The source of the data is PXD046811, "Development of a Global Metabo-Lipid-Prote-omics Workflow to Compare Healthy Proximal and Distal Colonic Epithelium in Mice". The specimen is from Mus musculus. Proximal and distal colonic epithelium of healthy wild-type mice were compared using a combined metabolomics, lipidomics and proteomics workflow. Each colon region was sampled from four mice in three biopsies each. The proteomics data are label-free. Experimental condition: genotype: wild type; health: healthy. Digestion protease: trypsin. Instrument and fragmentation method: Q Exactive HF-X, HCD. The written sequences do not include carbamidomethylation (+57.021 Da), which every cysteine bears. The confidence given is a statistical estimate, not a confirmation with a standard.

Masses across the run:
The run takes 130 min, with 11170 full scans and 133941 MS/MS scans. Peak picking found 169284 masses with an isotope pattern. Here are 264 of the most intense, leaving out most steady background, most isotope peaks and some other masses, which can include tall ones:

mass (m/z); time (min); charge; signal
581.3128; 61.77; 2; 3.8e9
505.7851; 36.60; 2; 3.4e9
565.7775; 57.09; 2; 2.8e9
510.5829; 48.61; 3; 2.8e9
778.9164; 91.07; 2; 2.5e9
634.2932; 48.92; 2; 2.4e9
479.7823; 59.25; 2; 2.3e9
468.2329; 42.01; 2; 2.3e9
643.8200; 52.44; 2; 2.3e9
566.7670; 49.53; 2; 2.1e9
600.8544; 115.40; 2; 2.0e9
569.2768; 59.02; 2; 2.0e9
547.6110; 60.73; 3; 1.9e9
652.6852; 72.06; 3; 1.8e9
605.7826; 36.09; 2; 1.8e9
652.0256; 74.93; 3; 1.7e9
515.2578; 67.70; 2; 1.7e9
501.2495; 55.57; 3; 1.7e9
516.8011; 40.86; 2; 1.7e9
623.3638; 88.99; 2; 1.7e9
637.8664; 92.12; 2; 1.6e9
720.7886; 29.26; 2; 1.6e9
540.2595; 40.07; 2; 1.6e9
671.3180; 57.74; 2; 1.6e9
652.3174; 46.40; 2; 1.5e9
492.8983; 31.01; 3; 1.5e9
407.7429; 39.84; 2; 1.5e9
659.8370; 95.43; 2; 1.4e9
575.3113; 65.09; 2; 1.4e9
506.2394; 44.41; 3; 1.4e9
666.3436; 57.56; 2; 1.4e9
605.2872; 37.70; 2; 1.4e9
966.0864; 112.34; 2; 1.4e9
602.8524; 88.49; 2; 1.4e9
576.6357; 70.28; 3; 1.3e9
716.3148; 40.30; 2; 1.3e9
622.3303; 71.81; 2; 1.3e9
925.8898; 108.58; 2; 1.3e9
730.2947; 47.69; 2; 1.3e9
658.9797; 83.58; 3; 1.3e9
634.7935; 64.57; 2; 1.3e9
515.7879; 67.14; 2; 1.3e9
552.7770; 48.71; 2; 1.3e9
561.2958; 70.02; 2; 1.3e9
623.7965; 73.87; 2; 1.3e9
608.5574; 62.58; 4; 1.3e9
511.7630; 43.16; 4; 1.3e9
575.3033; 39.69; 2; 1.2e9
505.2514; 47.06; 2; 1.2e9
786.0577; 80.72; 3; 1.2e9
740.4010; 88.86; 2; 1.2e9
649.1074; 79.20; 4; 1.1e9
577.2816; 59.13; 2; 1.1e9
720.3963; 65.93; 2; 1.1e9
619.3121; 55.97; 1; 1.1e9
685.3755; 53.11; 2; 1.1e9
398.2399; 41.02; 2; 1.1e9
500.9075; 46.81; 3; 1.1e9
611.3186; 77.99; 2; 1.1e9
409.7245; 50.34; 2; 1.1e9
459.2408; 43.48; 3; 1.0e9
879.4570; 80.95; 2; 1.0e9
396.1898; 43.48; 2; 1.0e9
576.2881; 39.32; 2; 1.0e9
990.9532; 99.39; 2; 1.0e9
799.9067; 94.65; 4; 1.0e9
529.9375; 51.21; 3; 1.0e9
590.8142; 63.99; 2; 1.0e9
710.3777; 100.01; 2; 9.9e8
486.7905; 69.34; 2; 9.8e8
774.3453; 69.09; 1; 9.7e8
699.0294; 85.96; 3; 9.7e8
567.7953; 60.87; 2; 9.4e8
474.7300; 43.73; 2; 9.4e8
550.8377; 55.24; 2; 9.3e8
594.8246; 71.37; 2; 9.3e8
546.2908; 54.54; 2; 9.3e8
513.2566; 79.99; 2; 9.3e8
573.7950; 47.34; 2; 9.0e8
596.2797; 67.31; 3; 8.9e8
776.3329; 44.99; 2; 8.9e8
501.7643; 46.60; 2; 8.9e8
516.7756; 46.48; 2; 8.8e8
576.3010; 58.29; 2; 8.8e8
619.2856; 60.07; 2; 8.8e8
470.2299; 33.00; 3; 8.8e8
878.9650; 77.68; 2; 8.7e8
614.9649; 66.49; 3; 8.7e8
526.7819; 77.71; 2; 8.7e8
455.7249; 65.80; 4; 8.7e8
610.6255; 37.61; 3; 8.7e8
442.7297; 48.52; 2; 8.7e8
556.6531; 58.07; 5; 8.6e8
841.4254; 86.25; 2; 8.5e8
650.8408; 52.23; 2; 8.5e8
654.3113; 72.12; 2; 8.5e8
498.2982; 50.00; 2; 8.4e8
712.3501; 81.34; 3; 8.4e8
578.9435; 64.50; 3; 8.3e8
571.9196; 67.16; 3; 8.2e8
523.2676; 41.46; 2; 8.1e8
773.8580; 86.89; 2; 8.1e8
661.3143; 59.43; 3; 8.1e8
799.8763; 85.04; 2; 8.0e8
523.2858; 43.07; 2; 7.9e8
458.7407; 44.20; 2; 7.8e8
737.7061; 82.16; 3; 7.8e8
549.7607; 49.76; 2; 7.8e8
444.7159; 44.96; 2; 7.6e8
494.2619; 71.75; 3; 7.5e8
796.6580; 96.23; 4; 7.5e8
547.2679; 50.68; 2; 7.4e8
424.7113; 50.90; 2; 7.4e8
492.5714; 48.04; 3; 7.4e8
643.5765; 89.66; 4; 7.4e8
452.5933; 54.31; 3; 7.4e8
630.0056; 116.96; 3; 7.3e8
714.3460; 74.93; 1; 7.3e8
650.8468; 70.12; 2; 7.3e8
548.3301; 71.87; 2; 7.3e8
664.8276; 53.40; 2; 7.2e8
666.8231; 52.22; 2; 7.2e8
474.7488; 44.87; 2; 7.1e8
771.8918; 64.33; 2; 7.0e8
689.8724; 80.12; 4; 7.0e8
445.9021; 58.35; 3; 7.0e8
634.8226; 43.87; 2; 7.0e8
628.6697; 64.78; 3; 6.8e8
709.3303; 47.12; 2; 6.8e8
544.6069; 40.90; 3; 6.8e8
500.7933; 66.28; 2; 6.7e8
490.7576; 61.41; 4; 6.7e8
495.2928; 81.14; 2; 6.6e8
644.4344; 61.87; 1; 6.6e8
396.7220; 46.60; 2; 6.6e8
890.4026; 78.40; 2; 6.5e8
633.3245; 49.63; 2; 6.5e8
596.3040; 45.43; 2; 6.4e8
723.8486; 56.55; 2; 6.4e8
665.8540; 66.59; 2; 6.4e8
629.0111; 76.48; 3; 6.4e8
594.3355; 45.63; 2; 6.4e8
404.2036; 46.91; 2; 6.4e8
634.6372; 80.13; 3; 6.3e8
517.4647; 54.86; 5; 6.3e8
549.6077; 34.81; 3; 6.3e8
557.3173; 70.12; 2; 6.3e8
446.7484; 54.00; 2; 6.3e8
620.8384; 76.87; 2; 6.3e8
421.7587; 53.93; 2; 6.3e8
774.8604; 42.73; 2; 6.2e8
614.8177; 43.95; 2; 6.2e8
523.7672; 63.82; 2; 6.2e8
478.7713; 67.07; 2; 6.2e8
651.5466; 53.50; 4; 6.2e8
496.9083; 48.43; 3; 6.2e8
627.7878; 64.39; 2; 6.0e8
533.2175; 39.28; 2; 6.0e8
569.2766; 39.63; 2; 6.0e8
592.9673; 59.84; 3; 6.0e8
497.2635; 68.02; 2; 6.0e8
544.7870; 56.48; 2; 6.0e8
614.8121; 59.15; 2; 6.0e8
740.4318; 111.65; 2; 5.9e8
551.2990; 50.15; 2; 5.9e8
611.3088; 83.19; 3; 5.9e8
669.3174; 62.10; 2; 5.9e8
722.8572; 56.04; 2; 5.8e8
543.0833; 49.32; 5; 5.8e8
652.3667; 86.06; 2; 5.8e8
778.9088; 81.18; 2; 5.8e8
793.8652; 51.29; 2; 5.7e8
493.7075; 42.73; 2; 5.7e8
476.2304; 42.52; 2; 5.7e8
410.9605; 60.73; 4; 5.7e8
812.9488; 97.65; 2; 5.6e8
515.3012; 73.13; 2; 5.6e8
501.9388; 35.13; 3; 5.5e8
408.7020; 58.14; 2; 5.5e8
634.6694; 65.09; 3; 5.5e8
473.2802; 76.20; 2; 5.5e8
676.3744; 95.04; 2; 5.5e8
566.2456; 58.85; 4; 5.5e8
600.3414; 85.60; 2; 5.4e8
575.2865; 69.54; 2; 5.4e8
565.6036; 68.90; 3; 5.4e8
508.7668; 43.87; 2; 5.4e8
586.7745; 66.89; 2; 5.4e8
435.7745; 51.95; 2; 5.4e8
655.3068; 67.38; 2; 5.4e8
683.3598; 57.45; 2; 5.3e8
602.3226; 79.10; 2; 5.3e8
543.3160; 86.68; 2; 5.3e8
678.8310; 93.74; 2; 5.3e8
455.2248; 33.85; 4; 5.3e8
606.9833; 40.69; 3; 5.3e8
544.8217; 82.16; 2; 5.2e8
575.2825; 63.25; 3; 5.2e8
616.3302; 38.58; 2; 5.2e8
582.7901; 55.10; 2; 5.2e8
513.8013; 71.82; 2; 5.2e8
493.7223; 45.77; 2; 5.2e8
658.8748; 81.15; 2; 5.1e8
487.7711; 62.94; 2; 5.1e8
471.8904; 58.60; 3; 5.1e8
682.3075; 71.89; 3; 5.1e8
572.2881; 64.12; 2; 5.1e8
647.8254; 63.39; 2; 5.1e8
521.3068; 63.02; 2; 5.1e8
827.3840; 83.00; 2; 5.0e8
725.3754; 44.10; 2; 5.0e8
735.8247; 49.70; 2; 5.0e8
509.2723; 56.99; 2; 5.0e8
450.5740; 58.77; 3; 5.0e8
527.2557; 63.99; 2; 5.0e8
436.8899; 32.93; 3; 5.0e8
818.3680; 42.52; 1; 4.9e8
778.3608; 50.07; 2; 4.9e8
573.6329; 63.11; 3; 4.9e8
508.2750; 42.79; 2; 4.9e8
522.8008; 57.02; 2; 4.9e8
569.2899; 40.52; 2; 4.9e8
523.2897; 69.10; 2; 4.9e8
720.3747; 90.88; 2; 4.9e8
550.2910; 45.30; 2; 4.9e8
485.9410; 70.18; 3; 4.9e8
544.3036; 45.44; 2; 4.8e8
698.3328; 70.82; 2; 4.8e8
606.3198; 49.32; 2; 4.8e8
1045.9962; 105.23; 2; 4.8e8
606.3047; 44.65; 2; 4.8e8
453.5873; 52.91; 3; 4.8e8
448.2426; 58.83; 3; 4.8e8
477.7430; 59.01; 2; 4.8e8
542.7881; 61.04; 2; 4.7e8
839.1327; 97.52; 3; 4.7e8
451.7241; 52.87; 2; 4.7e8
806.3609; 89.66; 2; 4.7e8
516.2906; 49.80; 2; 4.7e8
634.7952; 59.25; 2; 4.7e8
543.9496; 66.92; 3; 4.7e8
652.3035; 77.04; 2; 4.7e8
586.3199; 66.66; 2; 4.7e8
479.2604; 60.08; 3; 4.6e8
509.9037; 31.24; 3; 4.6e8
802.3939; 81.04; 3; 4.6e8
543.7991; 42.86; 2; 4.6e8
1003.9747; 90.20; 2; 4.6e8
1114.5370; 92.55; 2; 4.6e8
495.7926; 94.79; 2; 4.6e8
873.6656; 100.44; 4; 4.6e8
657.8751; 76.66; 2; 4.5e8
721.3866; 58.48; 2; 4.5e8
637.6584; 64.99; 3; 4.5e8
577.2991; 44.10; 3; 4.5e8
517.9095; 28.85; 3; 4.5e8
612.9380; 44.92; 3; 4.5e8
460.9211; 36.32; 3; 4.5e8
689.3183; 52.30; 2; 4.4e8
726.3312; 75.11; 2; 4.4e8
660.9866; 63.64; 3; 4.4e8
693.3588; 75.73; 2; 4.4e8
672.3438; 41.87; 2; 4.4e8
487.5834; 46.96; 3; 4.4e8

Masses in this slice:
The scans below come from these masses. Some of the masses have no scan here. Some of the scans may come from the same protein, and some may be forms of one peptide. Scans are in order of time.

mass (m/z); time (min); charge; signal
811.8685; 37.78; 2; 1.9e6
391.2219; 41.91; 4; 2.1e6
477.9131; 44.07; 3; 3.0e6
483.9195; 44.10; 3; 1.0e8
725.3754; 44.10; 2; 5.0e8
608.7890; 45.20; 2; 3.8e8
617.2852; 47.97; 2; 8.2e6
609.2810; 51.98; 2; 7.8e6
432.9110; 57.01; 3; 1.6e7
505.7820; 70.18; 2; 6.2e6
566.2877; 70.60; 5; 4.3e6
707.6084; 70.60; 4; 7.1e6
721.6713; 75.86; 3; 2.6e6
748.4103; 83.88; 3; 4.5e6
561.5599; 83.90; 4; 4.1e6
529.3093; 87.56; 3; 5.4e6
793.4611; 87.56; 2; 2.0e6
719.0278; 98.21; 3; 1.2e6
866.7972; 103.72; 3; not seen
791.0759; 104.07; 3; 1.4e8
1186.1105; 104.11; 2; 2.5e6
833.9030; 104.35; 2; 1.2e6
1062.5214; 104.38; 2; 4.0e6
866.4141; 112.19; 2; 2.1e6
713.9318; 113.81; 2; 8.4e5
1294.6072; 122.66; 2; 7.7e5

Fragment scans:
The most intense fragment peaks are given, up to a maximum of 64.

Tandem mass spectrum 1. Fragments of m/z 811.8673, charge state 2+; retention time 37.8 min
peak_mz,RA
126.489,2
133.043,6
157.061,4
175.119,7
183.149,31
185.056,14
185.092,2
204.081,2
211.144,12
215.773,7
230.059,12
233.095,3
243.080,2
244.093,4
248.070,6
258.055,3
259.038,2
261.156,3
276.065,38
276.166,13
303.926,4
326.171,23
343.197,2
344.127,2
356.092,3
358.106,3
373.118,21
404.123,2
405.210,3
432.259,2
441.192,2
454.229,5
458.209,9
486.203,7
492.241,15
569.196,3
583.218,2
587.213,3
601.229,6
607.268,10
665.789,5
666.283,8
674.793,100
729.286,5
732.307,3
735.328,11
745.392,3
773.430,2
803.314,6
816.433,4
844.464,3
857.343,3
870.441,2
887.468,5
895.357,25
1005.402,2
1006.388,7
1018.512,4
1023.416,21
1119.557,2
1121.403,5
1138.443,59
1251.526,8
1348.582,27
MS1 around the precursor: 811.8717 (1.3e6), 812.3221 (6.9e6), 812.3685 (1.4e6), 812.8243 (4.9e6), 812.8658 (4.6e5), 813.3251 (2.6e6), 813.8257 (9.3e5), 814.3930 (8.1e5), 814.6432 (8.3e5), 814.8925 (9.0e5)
Ions assigned: y2 +NK at 261.156 | y3 +K[+43.0058] at 432.259 | y6 +NAQ at 745.392 | y7 +A at 816.433 | y8 +A at 887.468 | y9 +M at 1018.512 | y10 +T at 1119.557 | y8-NH3 at 870.441 | b2-H2O at 243.080 | b3-H2O at 358.106 | b5-H2O at 587.213 | a2 at 233.095
Call: EMDQTMAANAQK[+43.0058]NK
How sure: 0.35
Also possible: EMDQTMAANAQKNK[+43.0058], probability 0.05
Protein: UMP-CMP kinase (Cmpk1, Q9DBP5), if the peptide is right

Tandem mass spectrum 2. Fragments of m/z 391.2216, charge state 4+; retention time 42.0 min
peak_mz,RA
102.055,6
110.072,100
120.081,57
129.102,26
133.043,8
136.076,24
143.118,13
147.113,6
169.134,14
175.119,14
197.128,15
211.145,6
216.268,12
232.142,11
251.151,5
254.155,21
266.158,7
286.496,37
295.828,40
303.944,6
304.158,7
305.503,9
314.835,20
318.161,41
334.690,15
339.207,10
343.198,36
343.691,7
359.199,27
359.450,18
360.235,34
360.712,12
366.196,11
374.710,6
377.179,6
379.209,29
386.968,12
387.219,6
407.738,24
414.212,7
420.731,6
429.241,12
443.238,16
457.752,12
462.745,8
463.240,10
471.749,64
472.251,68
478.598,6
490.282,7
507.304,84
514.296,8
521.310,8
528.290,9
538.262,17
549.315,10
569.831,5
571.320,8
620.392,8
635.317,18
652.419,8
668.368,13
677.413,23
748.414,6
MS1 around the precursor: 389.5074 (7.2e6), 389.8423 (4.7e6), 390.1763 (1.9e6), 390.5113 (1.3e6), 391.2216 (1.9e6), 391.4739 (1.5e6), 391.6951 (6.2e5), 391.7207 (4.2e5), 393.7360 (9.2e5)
Ions assigned: y1 +K at 147.113 | y3 +GR at 360.235 | y4 +F at 507.304 | y4²⁺ at 254.155 | y5 +L at 620.392 | y6 +G at 677.413 | y6²⁺ at 339.207 | y7²⁺ +H at 407.738 | y9²⁺ +NL at 521.310 | y10²⁺ +P at 569.831 | b2 +HK at 266.158 | b6 at 635.317 | b6²⁺ at 318.161 | b7 +L at 748.414 | b7²⁺ at 374.710 | b8²⁺ +H at 443.238 | b8³⁺ at 295.828 | b9²⁺ +G at 471.749 | b9³⁺ at 314.835 | b10²⁺ +L at 528.290 | y1-H2O at 129.102 | y4-NH3 at 490.282 | b7-NH3²⁺ at 366.196 | b9-H2O²⁺ at 462.745 | b9-NH3²⁺ at 463.240 | precursor-NH3⁴⁺ at 386.968 | int. LH at 251.151 | immonium H at 110.072 | immonium F at 120.081 | precursor-NH3⁴⁺ M+1 at 387.219 | b9²⁺ M+1 at 472.251
Call: HKTGPNLHGLFGRK
How sure: 0.90
Protein: Cytochrome c, somatic (Cycs, P62897)

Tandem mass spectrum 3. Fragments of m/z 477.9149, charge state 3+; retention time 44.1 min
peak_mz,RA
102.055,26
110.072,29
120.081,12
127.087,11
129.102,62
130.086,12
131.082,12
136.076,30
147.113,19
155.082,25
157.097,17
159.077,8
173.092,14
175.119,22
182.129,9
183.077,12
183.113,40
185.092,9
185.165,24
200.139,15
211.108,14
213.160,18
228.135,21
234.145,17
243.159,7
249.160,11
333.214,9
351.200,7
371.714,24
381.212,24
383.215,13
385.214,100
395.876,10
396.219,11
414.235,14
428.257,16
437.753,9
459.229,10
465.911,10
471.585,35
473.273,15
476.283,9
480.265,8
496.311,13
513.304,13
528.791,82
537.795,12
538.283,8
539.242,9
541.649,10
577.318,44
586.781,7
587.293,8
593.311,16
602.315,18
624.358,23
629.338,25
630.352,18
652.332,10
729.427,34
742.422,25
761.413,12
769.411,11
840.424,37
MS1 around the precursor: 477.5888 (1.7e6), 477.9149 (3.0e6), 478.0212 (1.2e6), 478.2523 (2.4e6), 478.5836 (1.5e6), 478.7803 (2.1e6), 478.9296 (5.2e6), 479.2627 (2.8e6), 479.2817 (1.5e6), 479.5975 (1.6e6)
Ions assigned: y1 +K at 147.113 | y2 +S at 234.145 | y3 +V at 333.214 | y12²⁺ at 630.352 | b4 at 414.235 | b5 +V at 513.304 | y1-H2O at 129.102 | y1-NH3 at 130.086 | immonium E at 102.055
Call: DGKLVSESSD[-18.0106]VVSK
How sure: 0.10
Also possible: DGKLVSESS[-18.0106]DVVSK, probability 0.05; DGKLVSE[-18.0106]SSDVVSK, probability 0.05; DGKLVS[-18.0106]ESSDVVSK, probability 0.05
Protein: Keratin, type II cytoskeletal 8 (Krt8, P11679) (or a close relative), if the peptide is right

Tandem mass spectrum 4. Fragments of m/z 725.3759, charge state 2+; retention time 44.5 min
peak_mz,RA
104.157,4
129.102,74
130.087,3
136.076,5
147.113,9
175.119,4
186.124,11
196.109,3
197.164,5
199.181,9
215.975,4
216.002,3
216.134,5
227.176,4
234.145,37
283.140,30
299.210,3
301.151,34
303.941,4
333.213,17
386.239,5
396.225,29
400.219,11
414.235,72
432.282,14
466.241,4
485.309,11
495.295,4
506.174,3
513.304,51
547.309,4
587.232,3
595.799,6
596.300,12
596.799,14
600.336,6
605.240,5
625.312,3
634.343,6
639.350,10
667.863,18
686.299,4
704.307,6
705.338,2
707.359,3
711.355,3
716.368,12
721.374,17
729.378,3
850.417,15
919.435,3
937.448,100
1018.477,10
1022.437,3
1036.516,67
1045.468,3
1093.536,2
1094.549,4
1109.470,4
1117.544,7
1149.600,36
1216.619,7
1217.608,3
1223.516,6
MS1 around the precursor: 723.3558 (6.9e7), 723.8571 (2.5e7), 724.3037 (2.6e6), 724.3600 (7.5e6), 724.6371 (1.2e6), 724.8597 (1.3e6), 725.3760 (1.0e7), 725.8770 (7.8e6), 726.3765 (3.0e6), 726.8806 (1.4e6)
Ions assigned: y1 +K at 147.113 | y2 +S at 234.145 | y3 +V at 333.213 | y4 +V at 432.282 | y5 +D at 547.309 | y6 +S at 634.343 | y7 +S at 721.374 | y8 +E at 850.417 | y9 +S at 937.448 | y10 +V at 1036.516 | y11 +L at 1149.600 | y12²⁺ +K at 639.350 | y13²⁺ +G at 667.863 | b3 +DGK at 301.151 | b4 +L at 414.235 | b5 +V at 513.304 | b6 +S at 600.336 | b7 +E at 729.378 | b10 +SSD at 1018.477 | b11 +V at 1117.544 | y1-H2O at 129.102 | y1-NH3 at 130.087 | y2-H2O at 216.134 | y9-H2O at 919.435 | b3-H2O at 283.140 | b4-H2O at 396.225 | b5-H2O at 495.295 | a4 at 386.239 | a5 at 485.309 | precursor-H2O²⁺ at 716.368 | int. GK at 186.124 | int. GKL at 299.210
Call: DGKLVSESSDVVSK
How sure: 0.99
Protein: Keratin, type II cytoskeletal 8 (Krt8, P11679) (or a close relative)

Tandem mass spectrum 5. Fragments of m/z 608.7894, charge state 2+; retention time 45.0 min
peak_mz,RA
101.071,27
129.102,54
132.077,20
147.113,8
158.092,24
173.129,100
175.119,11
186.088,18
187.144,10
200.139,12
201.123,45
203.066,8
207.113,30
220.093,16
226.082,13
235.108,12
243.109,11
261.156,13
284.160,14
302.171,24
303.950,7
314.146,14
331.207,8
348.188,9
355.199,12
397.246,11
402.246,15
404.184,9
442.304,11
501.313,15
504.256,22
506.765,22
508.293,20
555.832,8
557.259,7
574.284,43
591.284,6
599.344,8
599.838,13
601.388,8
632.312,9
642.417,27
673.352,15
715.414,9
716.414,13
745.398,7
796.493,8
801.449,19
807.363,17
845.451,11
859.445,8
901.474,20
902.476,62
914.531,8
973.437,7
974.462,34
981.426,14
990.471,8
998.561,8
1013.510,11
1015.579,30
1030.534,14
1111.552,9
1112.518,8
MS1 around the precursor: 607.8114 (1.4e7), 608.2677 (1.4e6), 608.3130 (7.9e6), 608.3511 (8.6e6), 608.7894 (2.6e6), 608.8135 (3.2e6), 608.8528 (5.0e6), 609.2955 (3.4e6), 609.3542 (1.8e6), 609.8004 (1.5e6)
Ions assigned: y1 +K at 147.113 | y2 +N at 261.156 | y4 +GW at 504.256 | y5 +Q at 632.312 | y6 +L at 745.398 | y7 +N at 859.445 | y8 +D at 974.462 | b2 +NQ at 243.109 | y1-H2O at 129.102 | b2-NH3 at 226.082 | immonium Q at 101.071
Call: NQDNLQGWNK
How sure: 0.90
Protein: UMP-CMP kinase (Cmpk1, Q9DBP5)
Apparently also in the isolation window: TVTIKVPEKNS, charge 2, m/z 608.35; its peaks: b2 at 201.123 | y2 at 220.093 | b3 at 302.171 | y3 at 348.188 | y5 at 574.284 | b6 at 642.417 | y6 at 673.352 | y7 at 801.449 | y8 at 914.531 | y9 at 1015.579

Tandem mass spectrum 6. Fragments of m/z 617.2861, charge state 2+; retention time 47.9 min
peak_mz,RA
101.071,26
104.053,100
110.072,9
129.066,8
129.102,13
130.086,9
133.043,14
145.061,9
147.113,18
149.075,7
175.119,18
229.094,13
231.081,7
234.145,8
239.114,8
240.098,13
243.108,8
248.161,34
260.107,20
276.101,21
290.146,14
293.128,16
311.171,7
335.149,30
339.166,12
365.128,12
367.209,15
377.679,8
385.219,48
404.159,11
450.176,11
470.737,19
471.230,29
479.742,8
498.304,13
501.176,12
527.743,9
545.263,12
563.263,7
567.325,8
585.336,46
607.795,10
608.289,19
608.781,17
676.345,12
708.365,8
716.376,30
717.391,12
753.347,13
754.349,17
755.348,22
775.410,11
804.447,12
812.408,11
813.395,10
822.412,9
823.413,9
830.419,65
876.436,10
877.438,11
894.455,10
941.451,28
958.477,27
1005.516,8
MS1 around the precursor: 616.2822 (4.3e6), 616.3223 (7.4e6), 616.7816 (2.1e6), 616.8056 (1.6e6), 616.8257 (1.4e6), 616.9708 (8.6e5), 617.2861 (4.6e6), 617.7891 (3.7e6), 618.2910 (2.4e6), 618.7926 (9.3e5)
Ions assigned: y1 +K at 147.113 | y2 +T at 248.161 | y3 +H at 385.219 | y4 +I at 498.304 | y5 +S at 585.336 | y6 +M at 716.376 | y7 +N at 830.419 | y8 +Q at 958.477 | y8²⁺ at 479.742 | y9²⁺ +M at 545.263 | b2 +SG at 145.061 | b3 +M at 276.101 | b4 +Q at 404.159 | y1-H2O at 129.102 | y1-NH3 at 130.086 | y3-H2O at 367.209 | y5-H2O at 567.325 | y7-H2O at 812.408 | y7-NH3 at 813.395 | y8-NH3 at 941.451 | y8-H2O²⁺ at 470.737 | y8-NH3²⁺ at 471.230 | b5-NH3 at 501.176 | precursor-H2O²⁺ at 608.289 | precursor-NH3²⁺ at 608.781 | int. HT at 239.114 | int. QN at 243.108 | int. MQ at 260.107 | immonium Q at 101.071 | immonium M at 104.053 | immonium H at 110.072
Call: SGMQNMSIHTK
How sure: 0.99
Protein: Keratin, type II cytoskeletal 8 (Krt8, P11679) (or a close relative)

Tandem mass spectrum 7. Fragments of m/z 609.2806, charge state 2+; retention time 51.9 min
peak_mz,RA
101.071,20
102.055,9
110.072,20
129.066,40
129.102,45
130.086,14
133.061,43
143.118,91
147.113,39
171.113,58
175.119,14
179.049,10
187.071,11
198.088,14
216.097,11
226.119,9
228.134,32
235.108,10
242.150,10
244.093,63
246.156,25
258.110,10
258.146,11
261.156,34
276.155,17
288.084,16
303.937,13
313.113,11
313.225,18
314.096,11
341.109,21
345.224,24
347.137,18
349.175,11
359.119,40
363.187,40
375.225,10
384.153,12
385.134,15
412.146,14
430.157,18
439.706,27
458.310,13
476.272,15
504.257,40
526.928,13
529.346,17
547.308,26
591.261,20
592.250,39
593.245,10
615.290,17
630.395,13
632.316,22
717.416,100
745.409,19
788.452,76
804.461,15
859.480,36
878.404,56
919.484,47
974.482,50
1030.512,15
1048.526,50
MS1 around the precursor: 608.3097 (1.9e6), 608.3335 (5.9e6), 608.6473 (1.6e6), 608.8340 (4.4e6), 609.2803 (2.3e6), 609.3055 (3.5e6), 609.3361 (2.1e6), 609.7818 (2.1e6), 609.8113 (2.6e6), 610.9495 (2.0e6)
Relative to scan 5, the neutral mass is about 0.98 Da heavier. The peaks in common include scan 5's y1, y2, y4 and y5. Moved by the same mass: that scan's b2 to 244.093.
Ions assigned: y1 +K at 147.113 | y2 +N at 261.156 | y4 +GW at 504.257 | y5 +Q at 632.316 | b2 +N[+0.9840]Q at 244.093 | b3 +D at 359.119 | y1-H2O at 129.102 | y1-NH3 at 130.086 | y5-NH3 at 615.290 | b3-H2O at 341.109 | a2 at 216.097 | immonium Q at 101.071
Call: N[+0.9840]QDNLQGWNK
How sure: 0.85
Also possible: NQ[+0.9840]DNLQGWNK, probability 0.10
Protein: UMP-CMP kinase (Cmpk1, Q9DBP5)

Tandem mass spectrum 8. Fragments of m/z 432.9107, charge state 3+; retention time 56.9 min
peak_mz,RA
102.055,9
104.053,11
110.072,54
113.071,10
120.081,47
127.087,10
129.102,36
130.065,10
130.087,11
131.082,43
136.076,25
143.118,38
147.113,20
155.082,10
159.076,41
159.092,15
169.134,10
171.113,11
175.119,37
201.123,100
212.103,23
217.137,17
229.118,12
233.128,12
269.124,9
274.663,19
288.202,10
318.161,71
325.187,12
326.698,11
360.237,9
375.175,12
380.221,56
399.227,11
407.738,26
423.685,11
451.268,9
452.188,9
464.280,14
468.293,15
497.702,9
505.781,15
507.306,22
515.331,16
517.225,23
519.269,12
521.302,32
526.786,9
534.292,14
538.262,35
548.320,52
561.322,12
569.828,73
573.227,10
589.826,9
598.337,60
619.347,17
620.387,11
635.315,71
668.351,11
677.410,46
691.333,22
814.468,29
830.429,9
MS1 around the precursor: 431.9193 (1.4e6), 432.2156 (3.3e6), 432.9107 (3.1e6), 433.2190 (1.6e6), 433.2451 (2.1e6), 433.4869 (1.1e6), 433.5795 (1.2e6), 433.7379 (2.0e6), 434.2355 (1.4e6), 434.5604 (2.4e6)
Against scan 2, the neutral mass is about 265.15 Da lighter. Shared peaks include scan 2's y1, y3, y4, y5, y6, y7²⁺, y9²⁺ and y10²⁺.
Ions assigned: y1 +K at 147.113 | y3 +GR at 360.237 | y4 +F at 507.306 | y5 +L at 620.387 | y6 +G at 677.410 | y7 +H at 814.468 | y7²⁺ at 407.738 | y8²⁺ +L at 464.280 | y9²⁺ +N at 521.302 | y10²⁺ +P at 569.828 | y10³⁺ at 380.221 | y11²⁺ +G at 598.337 | b2 +TG at 159.076 | y1-H2O at 129.102 | y1-NH3 at 130.087 | y7-NH3²⁺ at 399.227 | y11-NH3²⁺ at 589.826 | a2 at 131.082 | int. GPN at 269.124 | int. PNL at 325.187 | int. PNLHG at 519.269 | immonium H at 110.072 | immonium F at 120.081
Call: TGPNLHGLFGRK
How sure: 0.99
Protein: Cytochrome c, somatic (Cycs, P62897)

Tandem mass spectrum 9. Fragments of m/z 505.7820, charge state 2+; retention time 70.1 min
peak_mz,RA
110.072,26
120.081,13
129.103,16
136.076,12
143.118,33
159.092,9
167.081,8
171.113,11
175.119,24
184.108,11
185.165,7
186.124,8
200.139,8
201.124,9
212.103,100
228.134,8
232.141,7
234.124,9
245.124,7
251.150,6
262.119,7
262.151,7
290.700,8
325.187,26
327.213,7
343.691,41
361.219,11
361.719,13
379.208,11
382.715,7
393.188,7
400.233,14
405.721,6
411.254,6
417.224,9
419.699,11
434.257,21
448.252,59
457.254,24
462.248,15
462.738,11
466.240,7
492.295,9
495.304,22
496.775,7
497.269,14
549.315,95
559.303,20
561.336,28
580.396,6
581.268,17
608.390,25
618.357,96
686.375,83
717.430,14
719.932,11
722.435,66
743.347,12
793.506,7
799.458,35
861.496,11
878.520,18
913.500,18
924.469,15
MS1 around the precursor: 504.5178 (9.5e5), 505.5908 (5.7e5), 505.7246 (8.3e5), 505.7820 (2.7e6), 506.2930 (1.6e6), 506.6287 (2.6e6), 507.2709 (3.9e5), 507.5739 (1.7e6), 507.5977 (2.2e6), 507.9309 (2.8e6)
Ions assigned: y1 +R at 175.119 | y2 +G at 232.141 | y3 +F at 379.208 | y4 +L at 492.295 | y5 +G at 549.315 | y6 +H at 686.375 | y6²⁺ at 343.691 | y7 +L at 799.458 | y7²⁺ at 400.233 | y8 +N at 913.500 | y8²⁺ at 457.254 | b2 +PN at 212.103 | b3 +L at 325.187 | b4 +H at 462.248 | a2 at 184.108 | precursor-H2O²⁺ at 496.775 | precursor-NH3²⁺ at 497.269 | int. GL-CO at 143.118 | int. GL at 171.113 | int. NL-CO at 200.139 | int. NL at 228.134 | int. LH at 251.150 | immonium H at 110.072 | immonium F at 120.081
Call: PNLHGLFGR
How sure: 0.99
Protein: Cytochrome c, somatic (Cycs, P62897)

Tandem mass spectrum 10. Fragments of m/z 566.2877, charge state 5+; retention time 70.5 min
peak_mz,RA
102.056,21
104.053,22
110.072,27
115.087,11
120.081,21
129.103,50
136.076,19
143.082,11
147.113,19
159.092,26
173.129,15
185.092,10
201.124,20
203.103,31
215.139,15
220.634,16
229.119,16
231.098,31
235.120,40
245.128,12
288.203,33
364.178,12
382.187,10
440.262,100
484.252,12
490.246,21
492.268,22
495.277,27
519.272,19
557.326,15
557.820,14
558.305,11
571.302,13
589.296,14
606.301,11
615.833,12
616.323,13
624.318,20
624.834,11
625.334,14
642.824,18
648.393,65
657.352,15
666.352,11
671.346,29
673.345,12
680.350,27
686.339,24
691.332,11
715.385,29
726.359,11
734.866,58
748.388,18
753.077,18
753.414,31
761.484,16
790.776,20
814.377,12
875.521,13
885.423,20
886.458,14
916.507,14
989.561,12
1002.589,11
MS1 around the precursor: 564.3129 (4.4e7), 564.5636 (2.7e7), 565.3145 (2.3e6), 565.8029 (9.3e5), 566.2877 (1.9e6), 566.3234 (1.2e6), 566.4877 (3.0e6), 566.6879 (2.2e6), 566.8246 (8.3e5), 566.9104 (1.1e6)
Ions assigned: y4 at 440.262 | y4²⁺ at 220.634 | y5 +M at 571.302 | y8 +ANE at 885.423 | y12²⁺ at 642.824 | y13²⁺ +S at 686.339 | y14²⁺ +P at 734.866 | y14³⁺ at 490.246 | y19³⁺ at 673.345 | b2 +HP at 235.120 | b3 +F at 382.187 | b4 +I at 495.277 | b5 +E at 624.318 | b8²⁺ +WAR at 519.272 | b10²⁺ +PP at 616.323 | b11²⁺ +Q at 680.350 | y14-NH3²⁺ at 726.359 | b3-H2O at 364.178 | b5-H2O at 606.301 | b11-H2O²⁺ at 671.346 | int. PS at 185.092 | int. PF at 245.128 | immonium E at 102.056 | immonium M at 104.053 | immonium H at 110.072 | immonium F at 120.081 | immonium W at 159.092
Call: HPFIEWARPPQPSGVDKANEMPAPR
How sure: 0.99
Protein: Sulfotransferase 1C2 (Sult1c2, Q9D939)

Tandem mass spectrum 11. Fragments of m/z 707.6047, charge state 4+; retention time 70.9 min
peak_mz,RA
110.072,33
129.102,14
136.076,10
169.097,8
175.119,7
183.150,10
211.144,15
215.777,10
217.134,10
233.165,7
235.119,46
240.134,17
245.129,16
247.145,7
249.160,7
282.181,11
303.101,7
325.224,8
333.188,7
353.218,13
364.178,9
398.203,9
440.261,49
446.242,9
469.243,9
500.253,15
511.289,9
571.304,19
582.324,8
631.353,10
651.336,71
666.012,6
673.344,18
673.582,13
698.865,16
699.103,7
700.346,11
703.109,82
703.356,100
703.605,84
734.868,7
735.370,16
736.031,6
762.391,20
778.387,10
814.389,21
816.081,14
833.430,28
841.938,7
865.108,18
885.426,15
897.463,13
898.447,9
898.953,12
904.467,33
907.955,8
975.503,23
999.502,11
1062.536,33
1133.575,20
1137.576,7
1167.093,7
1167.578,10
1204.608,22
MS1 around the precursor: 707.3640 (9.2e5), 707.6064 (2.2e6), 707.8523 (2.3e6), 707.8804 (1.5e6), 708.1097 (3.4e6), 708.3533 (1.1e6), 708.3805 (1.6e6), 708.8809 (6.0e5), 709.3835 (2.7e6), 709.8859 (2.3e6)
The same neutral mass as scan 10, at another charge and at about the same time. Shared peaks include scan 10's b2, y4, y5, y8, y14²⁺ and y19³⁺.
Ions assigned: y1 +R at 175.119 | y4 +PAP at 440.261 | y5 +M at 571.304 | y6 +E at 700.346 | y7 +N at 814.389 | y8 +A at 885.426 | y14²⁺ at 734.868 | y19³⁺ at 673.344 | y20³⁺ +W at 735.370 | y21³⁺ +E at 778.387 | y22³⁺ +I at 816.081 | y23³⁺ +F at 865.108 | y24³⁺ +P at 897.463 | b2 +HP at 235.119 | b16²⁺ at 907.955 | b3-H2O at 364.178 | b16-H2O²⁺ at 898.953 | precursor-H2O⁴⁺ at 703.109 | precursor-NH3⁴⁺ at 703.356 | int. PA at 169.097 | int. PF-CO at 217.134 | int. PF at 245.129 | int. IEWA at 500.253 | immonium H at 110.072 | precursor-NH3⁴⁺ M+1 at 703.605
Call: HPFIEWARPPQPSGVDKANEMPAPR
How sure: 0.90
Protein: Sulfotransferase 1C2 (Sult1c2, Q9D939)
Apparently also in the isolation window: IPAASAAAMNLASAR, charge 2, m/z 707.87; its peaks: b2 at 211.144 | b3 at 282.181 | y3 at 333.188 | b4 at 353.218 | b6 at 511.289 | b7 at 582.324 | y6 at 631.353 | y7 at 762.391 | y8 at 833.430 | b10 at 898.447 | y9 at 904.467 | y10 at 975.503 | y11 at 1062.536 | y12 at 1133.575 | y13 at 1204.608

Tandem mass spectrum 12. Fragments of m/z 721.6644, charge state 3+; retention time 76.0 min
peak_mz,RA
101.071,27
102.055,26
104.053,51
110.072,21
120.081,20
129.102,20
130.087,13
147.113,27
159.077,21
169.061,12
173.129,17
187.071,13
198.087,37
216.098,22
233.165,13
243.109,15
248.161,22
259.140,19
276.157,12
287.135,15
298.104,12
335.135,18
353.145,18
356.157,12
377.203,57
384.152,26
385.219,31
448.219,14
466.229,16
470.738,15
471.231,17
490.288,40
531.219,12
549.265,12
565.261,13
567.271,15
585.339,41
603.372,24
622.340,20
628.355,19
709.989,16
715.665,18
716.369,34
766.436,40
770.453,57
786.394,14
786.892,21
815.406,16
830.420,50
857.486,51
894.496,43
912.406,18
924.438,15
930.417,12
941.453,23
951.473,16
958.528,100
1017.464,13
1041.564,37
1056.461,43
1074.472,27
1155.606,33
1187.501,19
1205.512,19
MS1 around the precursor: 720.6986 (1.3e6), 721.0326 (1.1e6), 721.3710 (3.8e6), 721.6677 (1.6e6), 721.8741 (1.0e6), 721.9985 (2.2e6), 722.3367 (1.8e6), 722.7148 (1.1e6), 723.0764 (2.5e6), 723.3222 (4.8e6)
Against scan 6, the neutral mass is about 929.41 Da heavier. Recurring here: that scan's y1, y2, y3, y5 and y7. Shifted by that mass: that scan's b2 to 1074.472 (b10 here), b3 to 1205.512 (b11 here).
Ions assigned: y1 +K at 147.113 | y2 +T at 248.161 | y3 +H at 385.219 | y5 +SI at 585.339 | y7 +NM at 830.420 | y16²⁺ at 924.438 | b2 +EG at 187.071 | b8 at 930.417 | b10 +SG at 1074.472 | b11 +M at 1205.512 | y1-H2O at 129.102 | y1-NH3 at 130.087 | y8-NH3 at 941.453 | y8-H2O²⁺ at 470.738 | y8-NH3²⁺ at 471.231 | y10-NH3²⁺ at 565.261 | b2-H2O at 169.061 | b3-H2O at 298.104 | b8-H2O at 912.406 | b10-H2O at 1056.461 | b11-H2O at 1187.501 | a1 at 102.055 | a2 at 159.077 | precursor-H2O³⁺ at 715.665 | immonium Q at 101.071 | immonium M at 104.053 | immonium H at 110.072
Call: EGEESRLESGMQNMSIHTK
How sure: 0.99
Protein: Keratin, type II cytoskeletal 8 (Krt8, P11679) (or a close relative)

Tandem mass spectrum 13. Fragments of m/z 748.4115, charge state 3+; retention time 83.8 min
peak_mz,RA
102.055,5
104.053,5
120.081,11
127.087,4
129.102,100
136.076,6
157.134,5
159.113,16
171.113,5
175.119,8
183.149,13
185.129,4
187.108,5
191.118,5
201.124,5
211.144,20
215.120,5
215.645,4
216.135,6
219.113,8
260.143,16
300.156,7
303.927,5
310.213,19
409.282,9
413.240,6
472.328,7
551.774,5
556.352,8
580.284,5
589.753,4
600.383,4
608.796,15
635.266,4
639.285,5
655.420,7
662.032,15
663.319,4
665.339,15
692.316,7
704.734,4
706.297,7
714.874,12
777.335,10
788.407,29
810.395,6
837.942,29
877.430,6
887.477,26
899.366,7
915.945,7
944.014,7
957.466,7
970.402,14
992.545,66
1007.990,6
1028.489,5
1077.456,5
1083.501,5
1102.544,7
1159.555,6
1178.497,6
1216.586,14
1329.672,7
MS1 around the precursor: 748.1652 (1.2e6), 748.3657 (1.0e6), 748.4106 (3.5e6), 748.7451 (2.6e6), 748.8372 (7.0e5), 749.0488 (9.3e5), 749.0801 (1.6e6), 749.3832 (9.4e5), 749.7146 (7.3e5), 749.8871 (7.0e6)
Ions assigned: y1 +R at 175.119 | y6 at 692.316 | y8 +GK at 877.430 | y11 +PGA at 1102.544 | y11²⁺ at 551.774 | y12 +G at 1159.555 | y12²⁺ at 580.284 | y13 +G at 1216.586 | y13²⁺ at 608.796 | y14 +L at 1329.672 | y14²⁺ at 665.339 | y15²⁺ +V at 714.874 | y16²⁺ +F at 788.407 | y17²⁺ +V at 837.942 | y18²⁺ +V at 887.477 | y19²⁺ +L at 944.014 | y20²⁺ +P at 992.545 | y20³⁺ at 662.032 | y21³⁺ +K at 704.734 | b2 +MK at 260.143 | int. LG at 171.113 | int. PL-CO at 183.149 | int. PL at 211.144 | int. PLV at 310.213 | int. PLVV at 409.282 | int. PLVVF at 556.352 | int. PLVVFV at 655.420 | immonium M at 104.053 | immonium F at 120.081
Call: MKPLVVFVLGGPGAGKGTQCAR
How sure: 0.99
Protein: UMP-CMP kinase (Cmpk1, Q9DBP5)

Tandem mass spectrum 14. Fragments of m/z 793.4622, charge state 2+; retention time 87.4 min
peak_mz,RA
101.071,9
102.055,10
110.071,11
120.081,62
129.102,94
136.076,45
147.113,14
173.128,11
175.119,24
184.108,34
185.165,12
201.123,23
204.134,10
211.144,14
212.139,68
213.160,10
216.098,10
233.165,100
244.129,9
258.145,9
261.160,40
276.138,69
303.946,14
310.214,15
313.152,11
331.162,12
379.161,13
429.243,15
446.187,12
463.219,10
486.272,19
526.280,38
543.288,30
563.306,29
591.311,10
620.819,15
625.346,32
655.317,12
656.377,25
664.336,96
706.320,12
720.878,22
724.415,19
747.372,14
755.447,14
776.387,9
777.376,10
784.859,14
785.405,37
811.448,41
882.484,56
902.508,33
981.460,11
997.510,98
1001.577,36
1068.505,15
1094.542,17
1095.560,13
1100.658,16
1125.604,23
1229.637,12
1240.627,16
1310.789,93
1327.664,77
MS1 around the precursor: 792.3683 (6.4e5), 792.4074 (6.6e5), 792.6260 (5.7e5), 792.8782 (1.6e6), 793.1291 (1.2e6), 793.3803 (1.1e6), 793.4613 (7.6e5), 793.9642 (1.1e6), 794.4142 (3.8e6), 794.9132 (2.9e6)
Ions assigned: y1 +K at 147.113 | y2 +G at 204.134 | y5 +PGA at 429.243 | y7 +GG at 543.288 | y8 +L at 656.377 | y9 +V at 755.447 | y10 +F at 902.508 | y11 +V at 1001.577 | y14 +PLV at 1310.789 | b2 +M[+15.9949]K at 276.138 | b4 +PL at 486.272 | b10 at 1100.658 | y1-H2O at 129.102 | y3-NH3 at 258.145 | b2-CH4SO at 212.139 | int. PLV at 310.214 | immonium F at 120.081
Call: M[+15.9949]KPLVVFVLGGPGAGK
How sure: 0.99
Protein: UMP-CMP kinase (Cmpk1, Q9DBP5)
Apparently also in the isolation window: FISDKDASVVGFFR, charge 2, m/z 794.41; its peaks: y1 at 175.119 | b2 at 261.160 | b4 at 463.219 | y4 at 526.280 | b5 at 591.311 | y5 at 625.346 | y6 at 724.415 | b7 at 777.376 | y7 at 811.448 | y8 at 882.484 | y9 at 997.510 | y10 at 1125.604 | y11 at 1240.627 | y12 at 1327.664

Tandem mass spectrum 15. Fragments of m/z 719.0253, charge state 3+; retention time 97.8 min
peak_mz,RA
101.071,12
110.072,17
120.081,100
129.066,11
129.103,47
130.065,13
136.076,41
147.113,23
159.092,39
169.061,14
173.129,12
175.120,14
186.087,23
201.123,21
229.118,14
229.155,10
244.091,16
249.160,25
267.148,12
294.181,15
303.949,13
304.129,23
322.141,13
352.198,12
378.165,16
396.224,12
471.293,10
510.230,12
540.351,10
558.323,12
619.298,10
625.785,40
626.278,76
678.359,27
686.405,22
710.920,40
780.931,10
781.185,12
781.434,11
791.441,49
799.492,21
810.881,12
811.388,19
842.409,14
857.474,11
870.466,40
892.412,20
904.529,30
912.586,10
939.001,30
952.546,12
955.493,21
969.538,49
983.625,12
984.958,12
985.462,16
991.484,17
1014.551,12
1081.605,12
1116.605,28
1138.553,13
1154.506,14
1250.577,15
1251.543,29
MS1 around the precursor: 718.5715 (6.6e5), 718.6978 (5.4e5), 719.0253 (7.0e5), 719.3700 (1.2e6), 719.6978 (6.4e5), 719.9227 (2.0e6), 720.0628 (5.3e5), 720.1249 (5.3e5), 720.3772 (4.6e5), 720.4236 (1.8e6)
Ions assigned: y1 +K at 147.113 | y9 at 1154.506 | y10 +P at 1251.543 | y10²⁺ at 626.278 | b3 +THL at 352.198 | b6 +PTQ at 678.359 | b7 +L at 791.441 | b7²⁺ at 396.224 | b8 +L at 904.529 | y1-H2O at 129.103 | b10-NH3 at 1081.605 | immonium Q at 101.071 | immonium H at 110.072 | immonium F at 120.081 | immonium W at 159.092
Call: THLPTQLLPPSFWTN[+0.9840]NCK
How sure: 0.45
Also possible: THLPTQLLPPSFWTNN[+0.9840]CK, probability 0.20
Protein: Sulfotransferase 1C2 (Sult1c2, Q9D939), if the peptide is right

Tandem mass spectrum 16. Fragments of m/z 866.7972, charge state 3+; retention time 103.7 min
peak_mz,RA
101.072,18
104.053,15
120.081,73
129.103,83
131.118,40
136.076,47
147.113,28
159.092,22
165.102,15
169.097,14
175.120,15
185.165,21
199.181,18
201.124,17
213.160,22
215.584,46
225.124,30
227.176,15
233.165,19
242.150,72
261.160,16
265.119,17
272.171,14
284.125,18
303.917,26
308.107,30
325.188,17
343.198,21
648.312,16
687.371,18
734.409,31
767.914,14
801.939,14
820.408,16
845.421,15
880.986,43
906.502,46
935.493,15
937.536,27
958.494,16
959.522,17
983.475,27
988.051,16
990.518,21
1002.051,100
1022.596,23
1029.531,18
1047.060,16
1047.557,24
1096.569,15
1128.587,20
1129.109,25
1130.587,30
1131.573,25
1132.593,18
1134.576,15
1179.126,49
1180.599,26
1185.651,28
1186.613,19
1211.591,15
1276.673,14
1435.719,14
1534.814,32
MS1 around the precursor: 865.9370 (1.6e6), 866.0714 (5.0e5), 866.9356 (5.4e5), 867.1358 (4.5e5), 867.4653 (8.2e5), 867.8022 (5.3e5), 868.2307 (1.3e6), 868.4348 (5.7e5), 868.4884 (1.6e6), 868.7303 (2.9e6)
Ions assigned: y1 +K at 147.113 | y7 at 820.408 | y8 +Y at 983.475 | y9 +L at 1096.569 | y10 +D at 1211.591 | y13 +PII at 1534.814 | y13²⁺ at 767.914 | y17²⁺ at 990.518 | y18²⁺ +L at 1047.060 | y19²⁺ +Y at 1128.587 | y20²⁺ +T at 1179.126 | b2 +IQ at 242.150 | b3 +T at 343.198 | y1-H2O at 129.103 | b2-NH3 at 225.124 | b3-H2O at 325.188 | b9-NH3 at 1047.557 | b15-H2O²⁺ at 880.986 | immonium Q at 101.072 | immonium M at 104.053 | immonium Y at 136.076
Call: IQTYLESTKPIIDLYEEMGKVK
How sure: 0.90
Protein: UMP-CMP kinase (Cmpk1, Q9DBP5)

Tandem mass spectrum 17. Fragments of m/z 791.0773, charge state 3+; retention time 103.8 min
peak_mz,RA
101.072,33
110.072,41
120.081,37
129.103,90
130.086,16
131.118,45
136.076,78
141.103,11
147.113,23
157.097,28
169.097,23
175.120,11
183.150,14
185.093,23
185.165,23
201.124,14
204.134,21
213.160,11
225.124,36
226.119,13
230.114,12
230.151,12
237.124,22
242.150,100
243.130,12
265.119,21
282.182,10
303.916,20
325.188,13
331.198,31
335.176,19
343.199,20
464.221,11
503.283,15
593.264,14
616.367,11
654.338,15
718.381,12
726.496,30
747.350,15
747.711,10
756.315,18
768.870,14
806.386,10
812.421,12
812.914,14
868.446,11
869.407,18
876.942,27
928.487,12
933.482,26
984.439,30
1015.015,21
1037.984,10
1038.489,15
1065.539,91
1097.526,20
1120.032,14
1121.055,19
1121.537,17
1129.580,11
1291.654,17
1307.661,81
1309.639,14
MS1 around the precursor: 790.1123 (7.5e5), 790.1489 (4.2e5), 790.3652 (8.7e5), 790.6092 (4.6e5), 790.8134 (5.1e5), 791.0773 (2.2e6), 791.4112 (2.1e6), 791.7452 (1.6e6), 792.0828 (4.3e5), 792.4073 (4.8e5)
Compared with scan 16, this peptide measures about 227.16 Da lighter. The peaks in common include scan 16's b2, b3 and y1. Moved by the same mass, divided by the ion's charge: scan 16's y9 to 869.407 (y7 here), y10 to 984.439 (y8 here), y13 to 1307.661 (y11 here), y13²⁺ to 654.338 (y11²⁺ here), y17²⁺ to 876.942 (y15²⁺ here).
Ions assigned: y1 +K at 147.113 | y2 +G at 204.134 | y3 +M at 335.176 | y4 +E at 464.221 | y5 +E at 593.264 | y7 +LY at 869.407 | y8 +D at 984.439 | y9 +I at 1097.526 | y11 +PI at 1307.661 | y11²⁺ at 654.338 | y12²⁺ +K at 718.381 | y14²⁺ +ST at 812.421 | y15²⁺ +E at 876.942 | y16²⁺ +L at 933.482 | y17²⁺ +Y at 1015.015 | y18²⁺ +T at 1065.539 | y19²⁺ +Q at 1129.580 | b2 +IQ at 242.150 | b3 +T at 343.199 | y1-H2O at 129.103 | y1-NH3 at 130.086 | y19-NH3²⁺ at 1121.055 | b2-NH3 at 225.124 | b3-H2O at 325.188 | int. QT at 230.114 | int. TK at 230.151 | int. TY-CO at 237.124 | int. TY at 265.119 | immonium Q at 101.072 | immonium Y at 136.076
Call: IQTYLESTKPIIDLYEEMGK
How sure: 0.99
Protein: UMP-CMP kinase (Cmpk1, Q9DBP5)

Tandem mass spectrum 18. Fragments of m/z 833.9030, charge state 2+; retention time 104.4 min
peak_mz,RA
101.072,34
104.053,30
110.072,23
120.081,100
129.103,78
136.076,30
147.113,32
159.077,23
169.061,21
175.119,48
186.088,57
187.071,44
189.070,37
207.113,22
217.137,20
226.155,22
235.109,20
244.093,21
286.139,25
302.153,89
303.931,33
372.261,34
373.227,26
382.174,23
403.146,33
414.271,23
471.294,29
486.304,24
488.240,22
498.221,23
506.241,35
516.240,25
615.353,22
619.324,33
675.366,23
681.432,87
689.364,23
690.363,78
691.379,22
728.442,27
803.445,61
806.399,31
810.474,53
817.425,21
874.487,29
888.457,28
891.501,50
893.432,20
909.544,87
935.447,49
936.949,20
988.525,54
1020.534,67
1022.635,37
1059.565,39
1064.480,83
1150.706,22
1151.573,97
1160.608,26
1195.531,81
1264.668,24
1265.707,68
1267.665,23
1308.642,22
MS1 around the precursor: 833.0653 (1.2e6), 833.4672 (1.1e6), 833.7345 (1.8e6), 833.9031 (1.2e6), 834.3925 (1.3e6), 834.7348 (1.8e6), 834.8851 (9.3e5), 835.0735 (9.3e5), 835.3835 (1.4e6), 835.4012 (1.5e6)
Ions assigned: y1 +K at 147.113 | y3 +PK at 372.261 | y4 +N at 486.304 | y5 +E at 615.353 | y6 +L at 728.442 | y7 +Y at 891.501 | y8 +E at 1020.534 | y9 +M at 1151.573 | y10 +L at 1264.668 | b2 +GE at 187.071 | b4 +DT at 403.146 | b5 +L at 516.240 | y1-H2O at 129.103 | b2-H2O at 169.061 | b5-H2O at 498.221 | a2 at 159.077 | a5 at 488.240 | immonium M at 104.053 | immonium Y at 136.076
Call: GEDTLMEYLENPKK
How sure: 0.99
Protein: Cytochrome c, somatic (Cycs, P62897)

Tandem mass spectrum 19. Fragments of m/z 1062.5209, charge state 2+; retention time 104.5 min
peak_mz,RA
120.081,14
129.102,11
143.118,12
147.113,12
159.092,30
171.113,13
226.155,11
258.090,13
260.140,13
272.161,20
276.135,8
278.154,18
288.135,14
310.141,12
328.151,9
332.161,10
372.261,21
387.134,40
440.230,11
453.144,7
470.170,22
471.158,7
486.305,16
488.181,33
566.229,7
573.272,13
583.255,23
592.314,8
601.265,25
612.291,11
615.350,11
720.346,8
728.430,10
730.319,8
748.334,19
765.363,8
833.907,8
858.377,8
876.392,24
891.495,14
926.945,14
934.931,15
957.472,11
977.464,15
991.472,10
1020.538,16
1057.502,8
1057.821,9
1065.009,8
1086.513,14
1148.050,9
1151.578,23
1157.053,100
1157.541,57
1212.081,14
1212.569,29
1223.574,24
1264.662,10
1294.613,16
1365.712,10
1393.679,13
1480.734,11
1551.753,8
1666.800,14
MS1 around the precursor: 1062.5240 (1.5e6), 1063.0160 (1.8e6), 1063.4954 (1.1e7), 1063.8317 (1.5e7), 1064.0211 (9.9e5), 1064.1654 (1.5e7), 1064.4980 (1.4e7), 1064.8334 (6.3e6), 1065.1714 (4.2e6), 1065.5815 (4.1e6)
Against scan 18, the neutral mass is about 457.24 Da heavier. Shared peaks include scan 18's y3, y4, y5, y6, y7, y8, y9 and y10.
Ions assigned: y1 +K at 147.113 | y3 +PK at 372.261 | y4 +N at 486.305 | y5 +E at 615.350 | y6 +L at 728.430 | y7 +Y at 891.495 | y8 +E at 1020.538 | y9 +M at 1151.578 | y10 +L at 1264.662 | y11 +T at 1365.712 | y12 +D at 1480.734 | y14 +GE at 1666.800 | y14²⁺ at 833.907 | y15²⁺ +W at 926.945 | y16²⁺ +T at 977.464 | b2 +GI at 171.113 | b3 +T at 272.161 | y1-H2O at 129.102 | b4-H2O at 440.230 | a2 at 143.118 | immonium W at 159.092
Call: GITWGEDTLMEYLENPKK
How sure: 0.99
Protein: Cytochrome c, somatic (Cycs, P62897)
Apparently also in the isolation window: CPETLFQPSFIGMESAGIHETTYNSIMK, charge 3, m/z 1063.50; its peaks: b2 at 258.090 | y2 at 278.154 | b3 at 387.134 | b4 at 488.181 | y5 at 592.314 | b5 at 601.265 | b6 at 748.334 | b7 at 876.392 | y8 at 957.472 | y9 at 1086.513 | y10 at 1223.574 | y12 at 1393.679 | y14 at 1551.753

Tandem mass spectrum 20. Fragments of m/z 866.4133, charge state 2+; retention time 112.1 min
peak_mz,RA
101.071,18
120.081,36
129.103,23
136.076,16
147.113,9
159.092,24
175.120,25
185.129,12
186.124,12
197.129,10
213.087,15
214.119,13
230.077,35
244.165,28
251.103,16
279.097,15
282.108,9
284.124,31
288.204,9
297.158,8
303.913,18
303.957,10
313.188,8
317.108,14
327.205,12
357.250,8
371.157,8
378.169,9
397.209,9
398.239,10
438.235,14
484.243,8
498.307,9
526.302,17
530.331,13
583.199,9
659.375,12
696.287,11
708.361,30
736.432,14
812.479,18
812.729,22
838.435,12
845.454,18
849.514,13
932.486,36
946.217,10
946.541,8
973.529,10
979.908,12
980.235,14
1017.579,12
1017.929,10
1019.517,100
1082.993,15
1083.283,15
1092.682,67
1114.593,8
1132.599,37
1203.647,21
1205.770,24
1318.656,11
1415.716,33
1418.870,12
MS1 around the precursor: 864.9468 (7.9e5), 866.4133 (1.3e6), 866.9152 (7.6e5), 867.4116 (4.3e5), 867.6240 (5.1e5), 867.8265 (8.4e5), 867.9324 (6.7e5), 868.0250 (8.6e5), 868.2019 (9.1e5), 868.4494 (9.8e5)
Ions assigned: y1 +R at 175.120 | y2 +L at 288.204 | y4 +EL at 530.331 | y5 +E at 659.375 | y6 +W at 845.454 | y7 +S at 932.486 | y8 +S at 1019.517 | y9 +L at 1132.599 | y10 +A at 1203.647 | y11 +D at 1318.656 | y12 +P at 1415.716 | y12²⁺ at 708.361 | b2 +DN at 230.077 | b3 +S at 317.108 | y9-H2O at 1114.593 | b6-NH3 at 583.199 | b7-NH3 at 696.287 | int. PDA at 284.124 | int. SPDA at 371.157 | int. PDAL at 397.209 | int. PDALS at 484.243 | immonium W at 159.092
Call: DNSPDALSSWEELLR
How sure: 0.99
Protein: Pre-B-cell leukemia transcription factor-interacting protein 1 (Pbxip1, Q3TVI8)

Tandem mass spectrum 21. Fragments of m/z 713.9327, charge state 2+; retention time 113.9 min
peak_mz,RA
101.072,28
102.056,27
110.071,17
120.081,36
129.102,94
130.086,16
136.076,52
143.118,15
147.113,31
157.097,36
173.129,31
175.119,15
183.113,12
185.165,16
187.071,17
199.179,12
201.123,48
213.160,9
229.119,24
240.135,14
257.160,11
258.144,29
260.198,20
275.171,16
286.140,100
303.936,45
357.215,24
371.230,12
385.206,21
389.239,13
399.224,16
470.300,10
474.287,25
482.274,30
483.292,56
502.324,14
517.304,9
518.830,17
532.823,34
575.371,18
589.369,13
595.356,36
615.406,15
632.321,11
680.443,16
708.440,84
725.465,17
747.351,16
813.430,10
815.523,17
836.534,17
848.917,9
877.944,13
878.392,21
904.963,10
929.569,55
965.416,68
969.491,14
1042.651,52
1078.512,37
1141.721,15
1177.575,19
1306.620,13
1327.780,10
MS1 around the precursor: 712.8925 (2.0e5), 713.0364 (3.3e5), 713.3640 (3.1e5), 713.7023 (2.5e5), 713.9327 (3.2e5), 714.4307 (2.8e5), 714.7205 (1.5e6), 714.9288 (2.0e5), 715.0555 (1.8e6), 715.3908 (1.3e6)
Ions assigned: y1 +K at 147.113 | y2 +L at 260.198 | y3 +E at 389.239 | y4 +L at 502.324 | y5 +L at 615.406 | y7 +SI at 815.523 | y8 +N at 929.569 | y9 +L at 1042.651 | y10 +V at 1141.721 | y12 +GE at 1327.780 | b2 +VG at 157.097 | b3 +E at 286.140 | b4 +V at 385.206 | y1-NH3 at 130.086 | y3-H2O at 371.230 | a2 at 129.102 | a3 at 258.144 | a4 at 357.215 | int. GEVL at 399.224 | immonium E at 102.056
Call: VGEVLNSILLELK
How sure: 0.99
Protein: Angiotensinogen (Agt, P11859)
Apparently also in the isolation window: RLPDLIKEVLSMDDEIQK, charge 3, m/z 714.72; its peaks: y2 at 275.171 | b4 at 482.274 | b5 at 595.356 | y5 at 632.321 | b6 at 708.440 | y6 at 747.351 | b7 at 836.534 | y7 at 878.392 | y9 at 1078.512 | y10 at 1177.575 | y11 at 1306.620

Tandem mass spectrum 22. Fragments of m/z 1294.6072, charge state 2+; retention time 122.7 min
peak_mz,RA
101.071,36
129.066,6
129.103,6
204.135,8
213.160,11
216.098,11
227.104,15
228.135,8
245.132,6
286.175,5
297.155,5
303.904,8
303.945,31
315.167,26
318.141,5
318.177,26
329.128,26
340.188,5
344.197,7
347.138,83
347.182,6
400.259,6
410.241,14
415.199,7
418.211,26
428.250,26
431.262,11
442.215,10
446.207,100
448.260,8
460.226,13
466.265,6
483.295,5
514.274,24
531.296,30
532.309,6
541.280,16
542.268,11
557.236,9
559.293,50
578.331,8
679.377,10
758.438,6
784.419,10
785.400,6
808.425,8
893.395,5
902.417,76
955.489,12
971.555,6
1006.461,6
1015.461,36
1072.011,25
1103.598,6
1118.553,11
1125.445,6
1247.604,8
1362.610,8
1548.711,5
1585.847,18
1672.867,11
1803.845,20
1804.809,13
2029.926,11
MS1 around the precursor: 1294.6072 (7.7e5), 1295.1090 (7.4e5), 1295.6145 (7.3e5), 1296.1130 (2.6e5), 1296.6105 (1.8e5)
Ions assigned: y2 +GK at 204.135 | y3 +N at 318.177 | y4 +I at 431.262 | y5 +F at 578.331 | y6 +T at 679.377 | y7 +E at 808.425 | y8 +F at 955.489 | y9 +Y at 1118.553 | y10 +E at 1247.604 | y11 +D at 1362.610 | y12 +W at 1548.711 | y15 +PGT at 1803.845 | y15²⁺ at 902.417 | y17 +PE at 2029.926 | y17²⁺ at 1015.461 | y18²⁺ +L at 1072.011 | b3 +MSQ at 347.138 | b4 +V at 446.207 | b5 +L at 559.293 | b7 +PE at 785.400 | y1-H2O at 129.103 | y17-H2O²⁺ at 1006.461 | b3-H2O at 329.128 | b5-H2O at 541.280 | b5-NH3 at 542.268 | a4 at 418.211 | a5 at 531.296 | int. VL at 213.160 | int. SQ at 216.098 | int. PE at 227.104 | int. QV at 228.135 | int. SQV-H2O at 297.155 | int. SQV at 315.167 | int. LPE at 340.188 | int. SQVL at 428.250 | int. PGTWD at 557.236 | immonium Q at 101.071
Call: MSQVLPEPGTWDEYFETFINGK
How sure: 0.99
Protein: Sulfotransferase 1C2 (Sult1c2, Q9D939)

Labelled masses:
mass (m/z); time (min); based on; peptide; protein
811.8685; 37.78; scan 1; EMDQTMAANAQK[+43.0058]NK (only a guess); Cmpk1, if the peptide is right
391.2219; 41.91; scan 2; HKTGPNLHGLFGRK; Cycs
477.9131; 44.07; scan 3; DGKLVSESSD[-18.0106]VVSK (only a guess); Krt8 (or a close relative), if the peptide is right
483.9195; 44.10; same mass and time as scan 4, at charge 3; DGKLVSESSDVVSK; Krt8 (or a close relative)
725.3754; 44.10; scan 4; DGKLVSESSDVVSK; Krt8 (or a close relative)
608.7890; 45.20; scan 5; NQDNLQGWNK; Cmpk1
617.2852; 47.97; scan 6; SGMQNMSIHTK; Krt8 (or a close relative)
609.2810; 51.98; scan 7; N[+0.9840]QDNLQGWNK (site uncertain); Cmpk1
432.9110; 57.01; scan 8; TGPNLHGLFGRK; Cycs
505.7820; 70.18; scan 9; PNLHGLFGR; Cycs
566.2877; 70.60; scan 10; HPFIEWARPPQPSGVDKANEMPAPR; Sult1c2
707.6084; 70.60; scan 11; HPFIEWARPPQPSGVDKANEMPAPR; Sult1c2
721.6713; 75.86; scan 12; EGEESRLESGMQNMSIHTK; Krt8 (or a close relative)
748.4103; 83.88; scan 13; MKPLVVFVLGGPGAGKGTQCAR; Cmpk1
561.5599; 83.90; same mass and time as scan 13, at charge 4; MKPLVVFVLGGPGAGKGTQCAR; Cmpk1
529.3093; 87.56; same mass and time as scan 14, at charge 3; M[+15.9949]KPLVVFVLGGPGAGK; Cmpk1
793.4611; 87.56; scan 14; M[+15.9949]KPLVVFVLGGPGAGK; Cmpk1
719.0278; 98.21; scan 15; THLPTQLLPPSFWTN[+0.9840]NCK (only a guess); Sult1c2, if the peptide is right
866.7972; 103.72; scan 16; IQTYLESTKPIIDLYEEMGKVK; Cmpk1
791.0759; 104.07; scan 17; IQTYLESTKPIIDLYEEMGK; Cmpk1
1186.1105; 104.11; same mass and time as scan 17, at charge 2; IQTYLESTKPIIDLYEEMGK; Cmpk1
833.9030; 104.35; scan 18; GEDTLMEYLENPKK; Cycs
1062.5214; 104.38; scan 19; GITWGEDTLMEYLENPKK; Cycs
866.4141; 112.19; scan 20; DNSPDALSSWEELLR; Pbxip1
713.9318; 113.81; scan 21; VGEVLNSILLELK; Agt
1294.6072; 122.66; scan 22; MSQVLPEPGTWDEYFETFINGK; Sult1c2

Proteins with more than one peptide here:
- Scans 2, 8, 9, 18 and 19: 5 peptides of Cytochrome c, somatic (Cycs, P62897). These scans cover residues 27-40 and 57-74 of its 105 residues.
- Scans 4, 6 and 12: 3 peptides of Keratin, type II cytoskeletal 8 (Krt8, P11679). These scans cover residues 402-420 and 477-490 of its 490 residues. Scan 3 may belong here too.
- Scans 5, 7, 13, 14, 16 and 17: 5 peptides of UMP-CMP kinase (Cmpk1, Q9DBP5). These scans cover residues 1-22, 97-106 and 152-173 of its 196 residues. Scan 1 may belong here too.
- Scans 10, 11 and 22: 2 peptides of Sulfotransferase 1C2 (Sult1c2, Q9D939). These scans cover residues 80-104 and 146-167 of its 296 residues. Scan 15 may belong here too.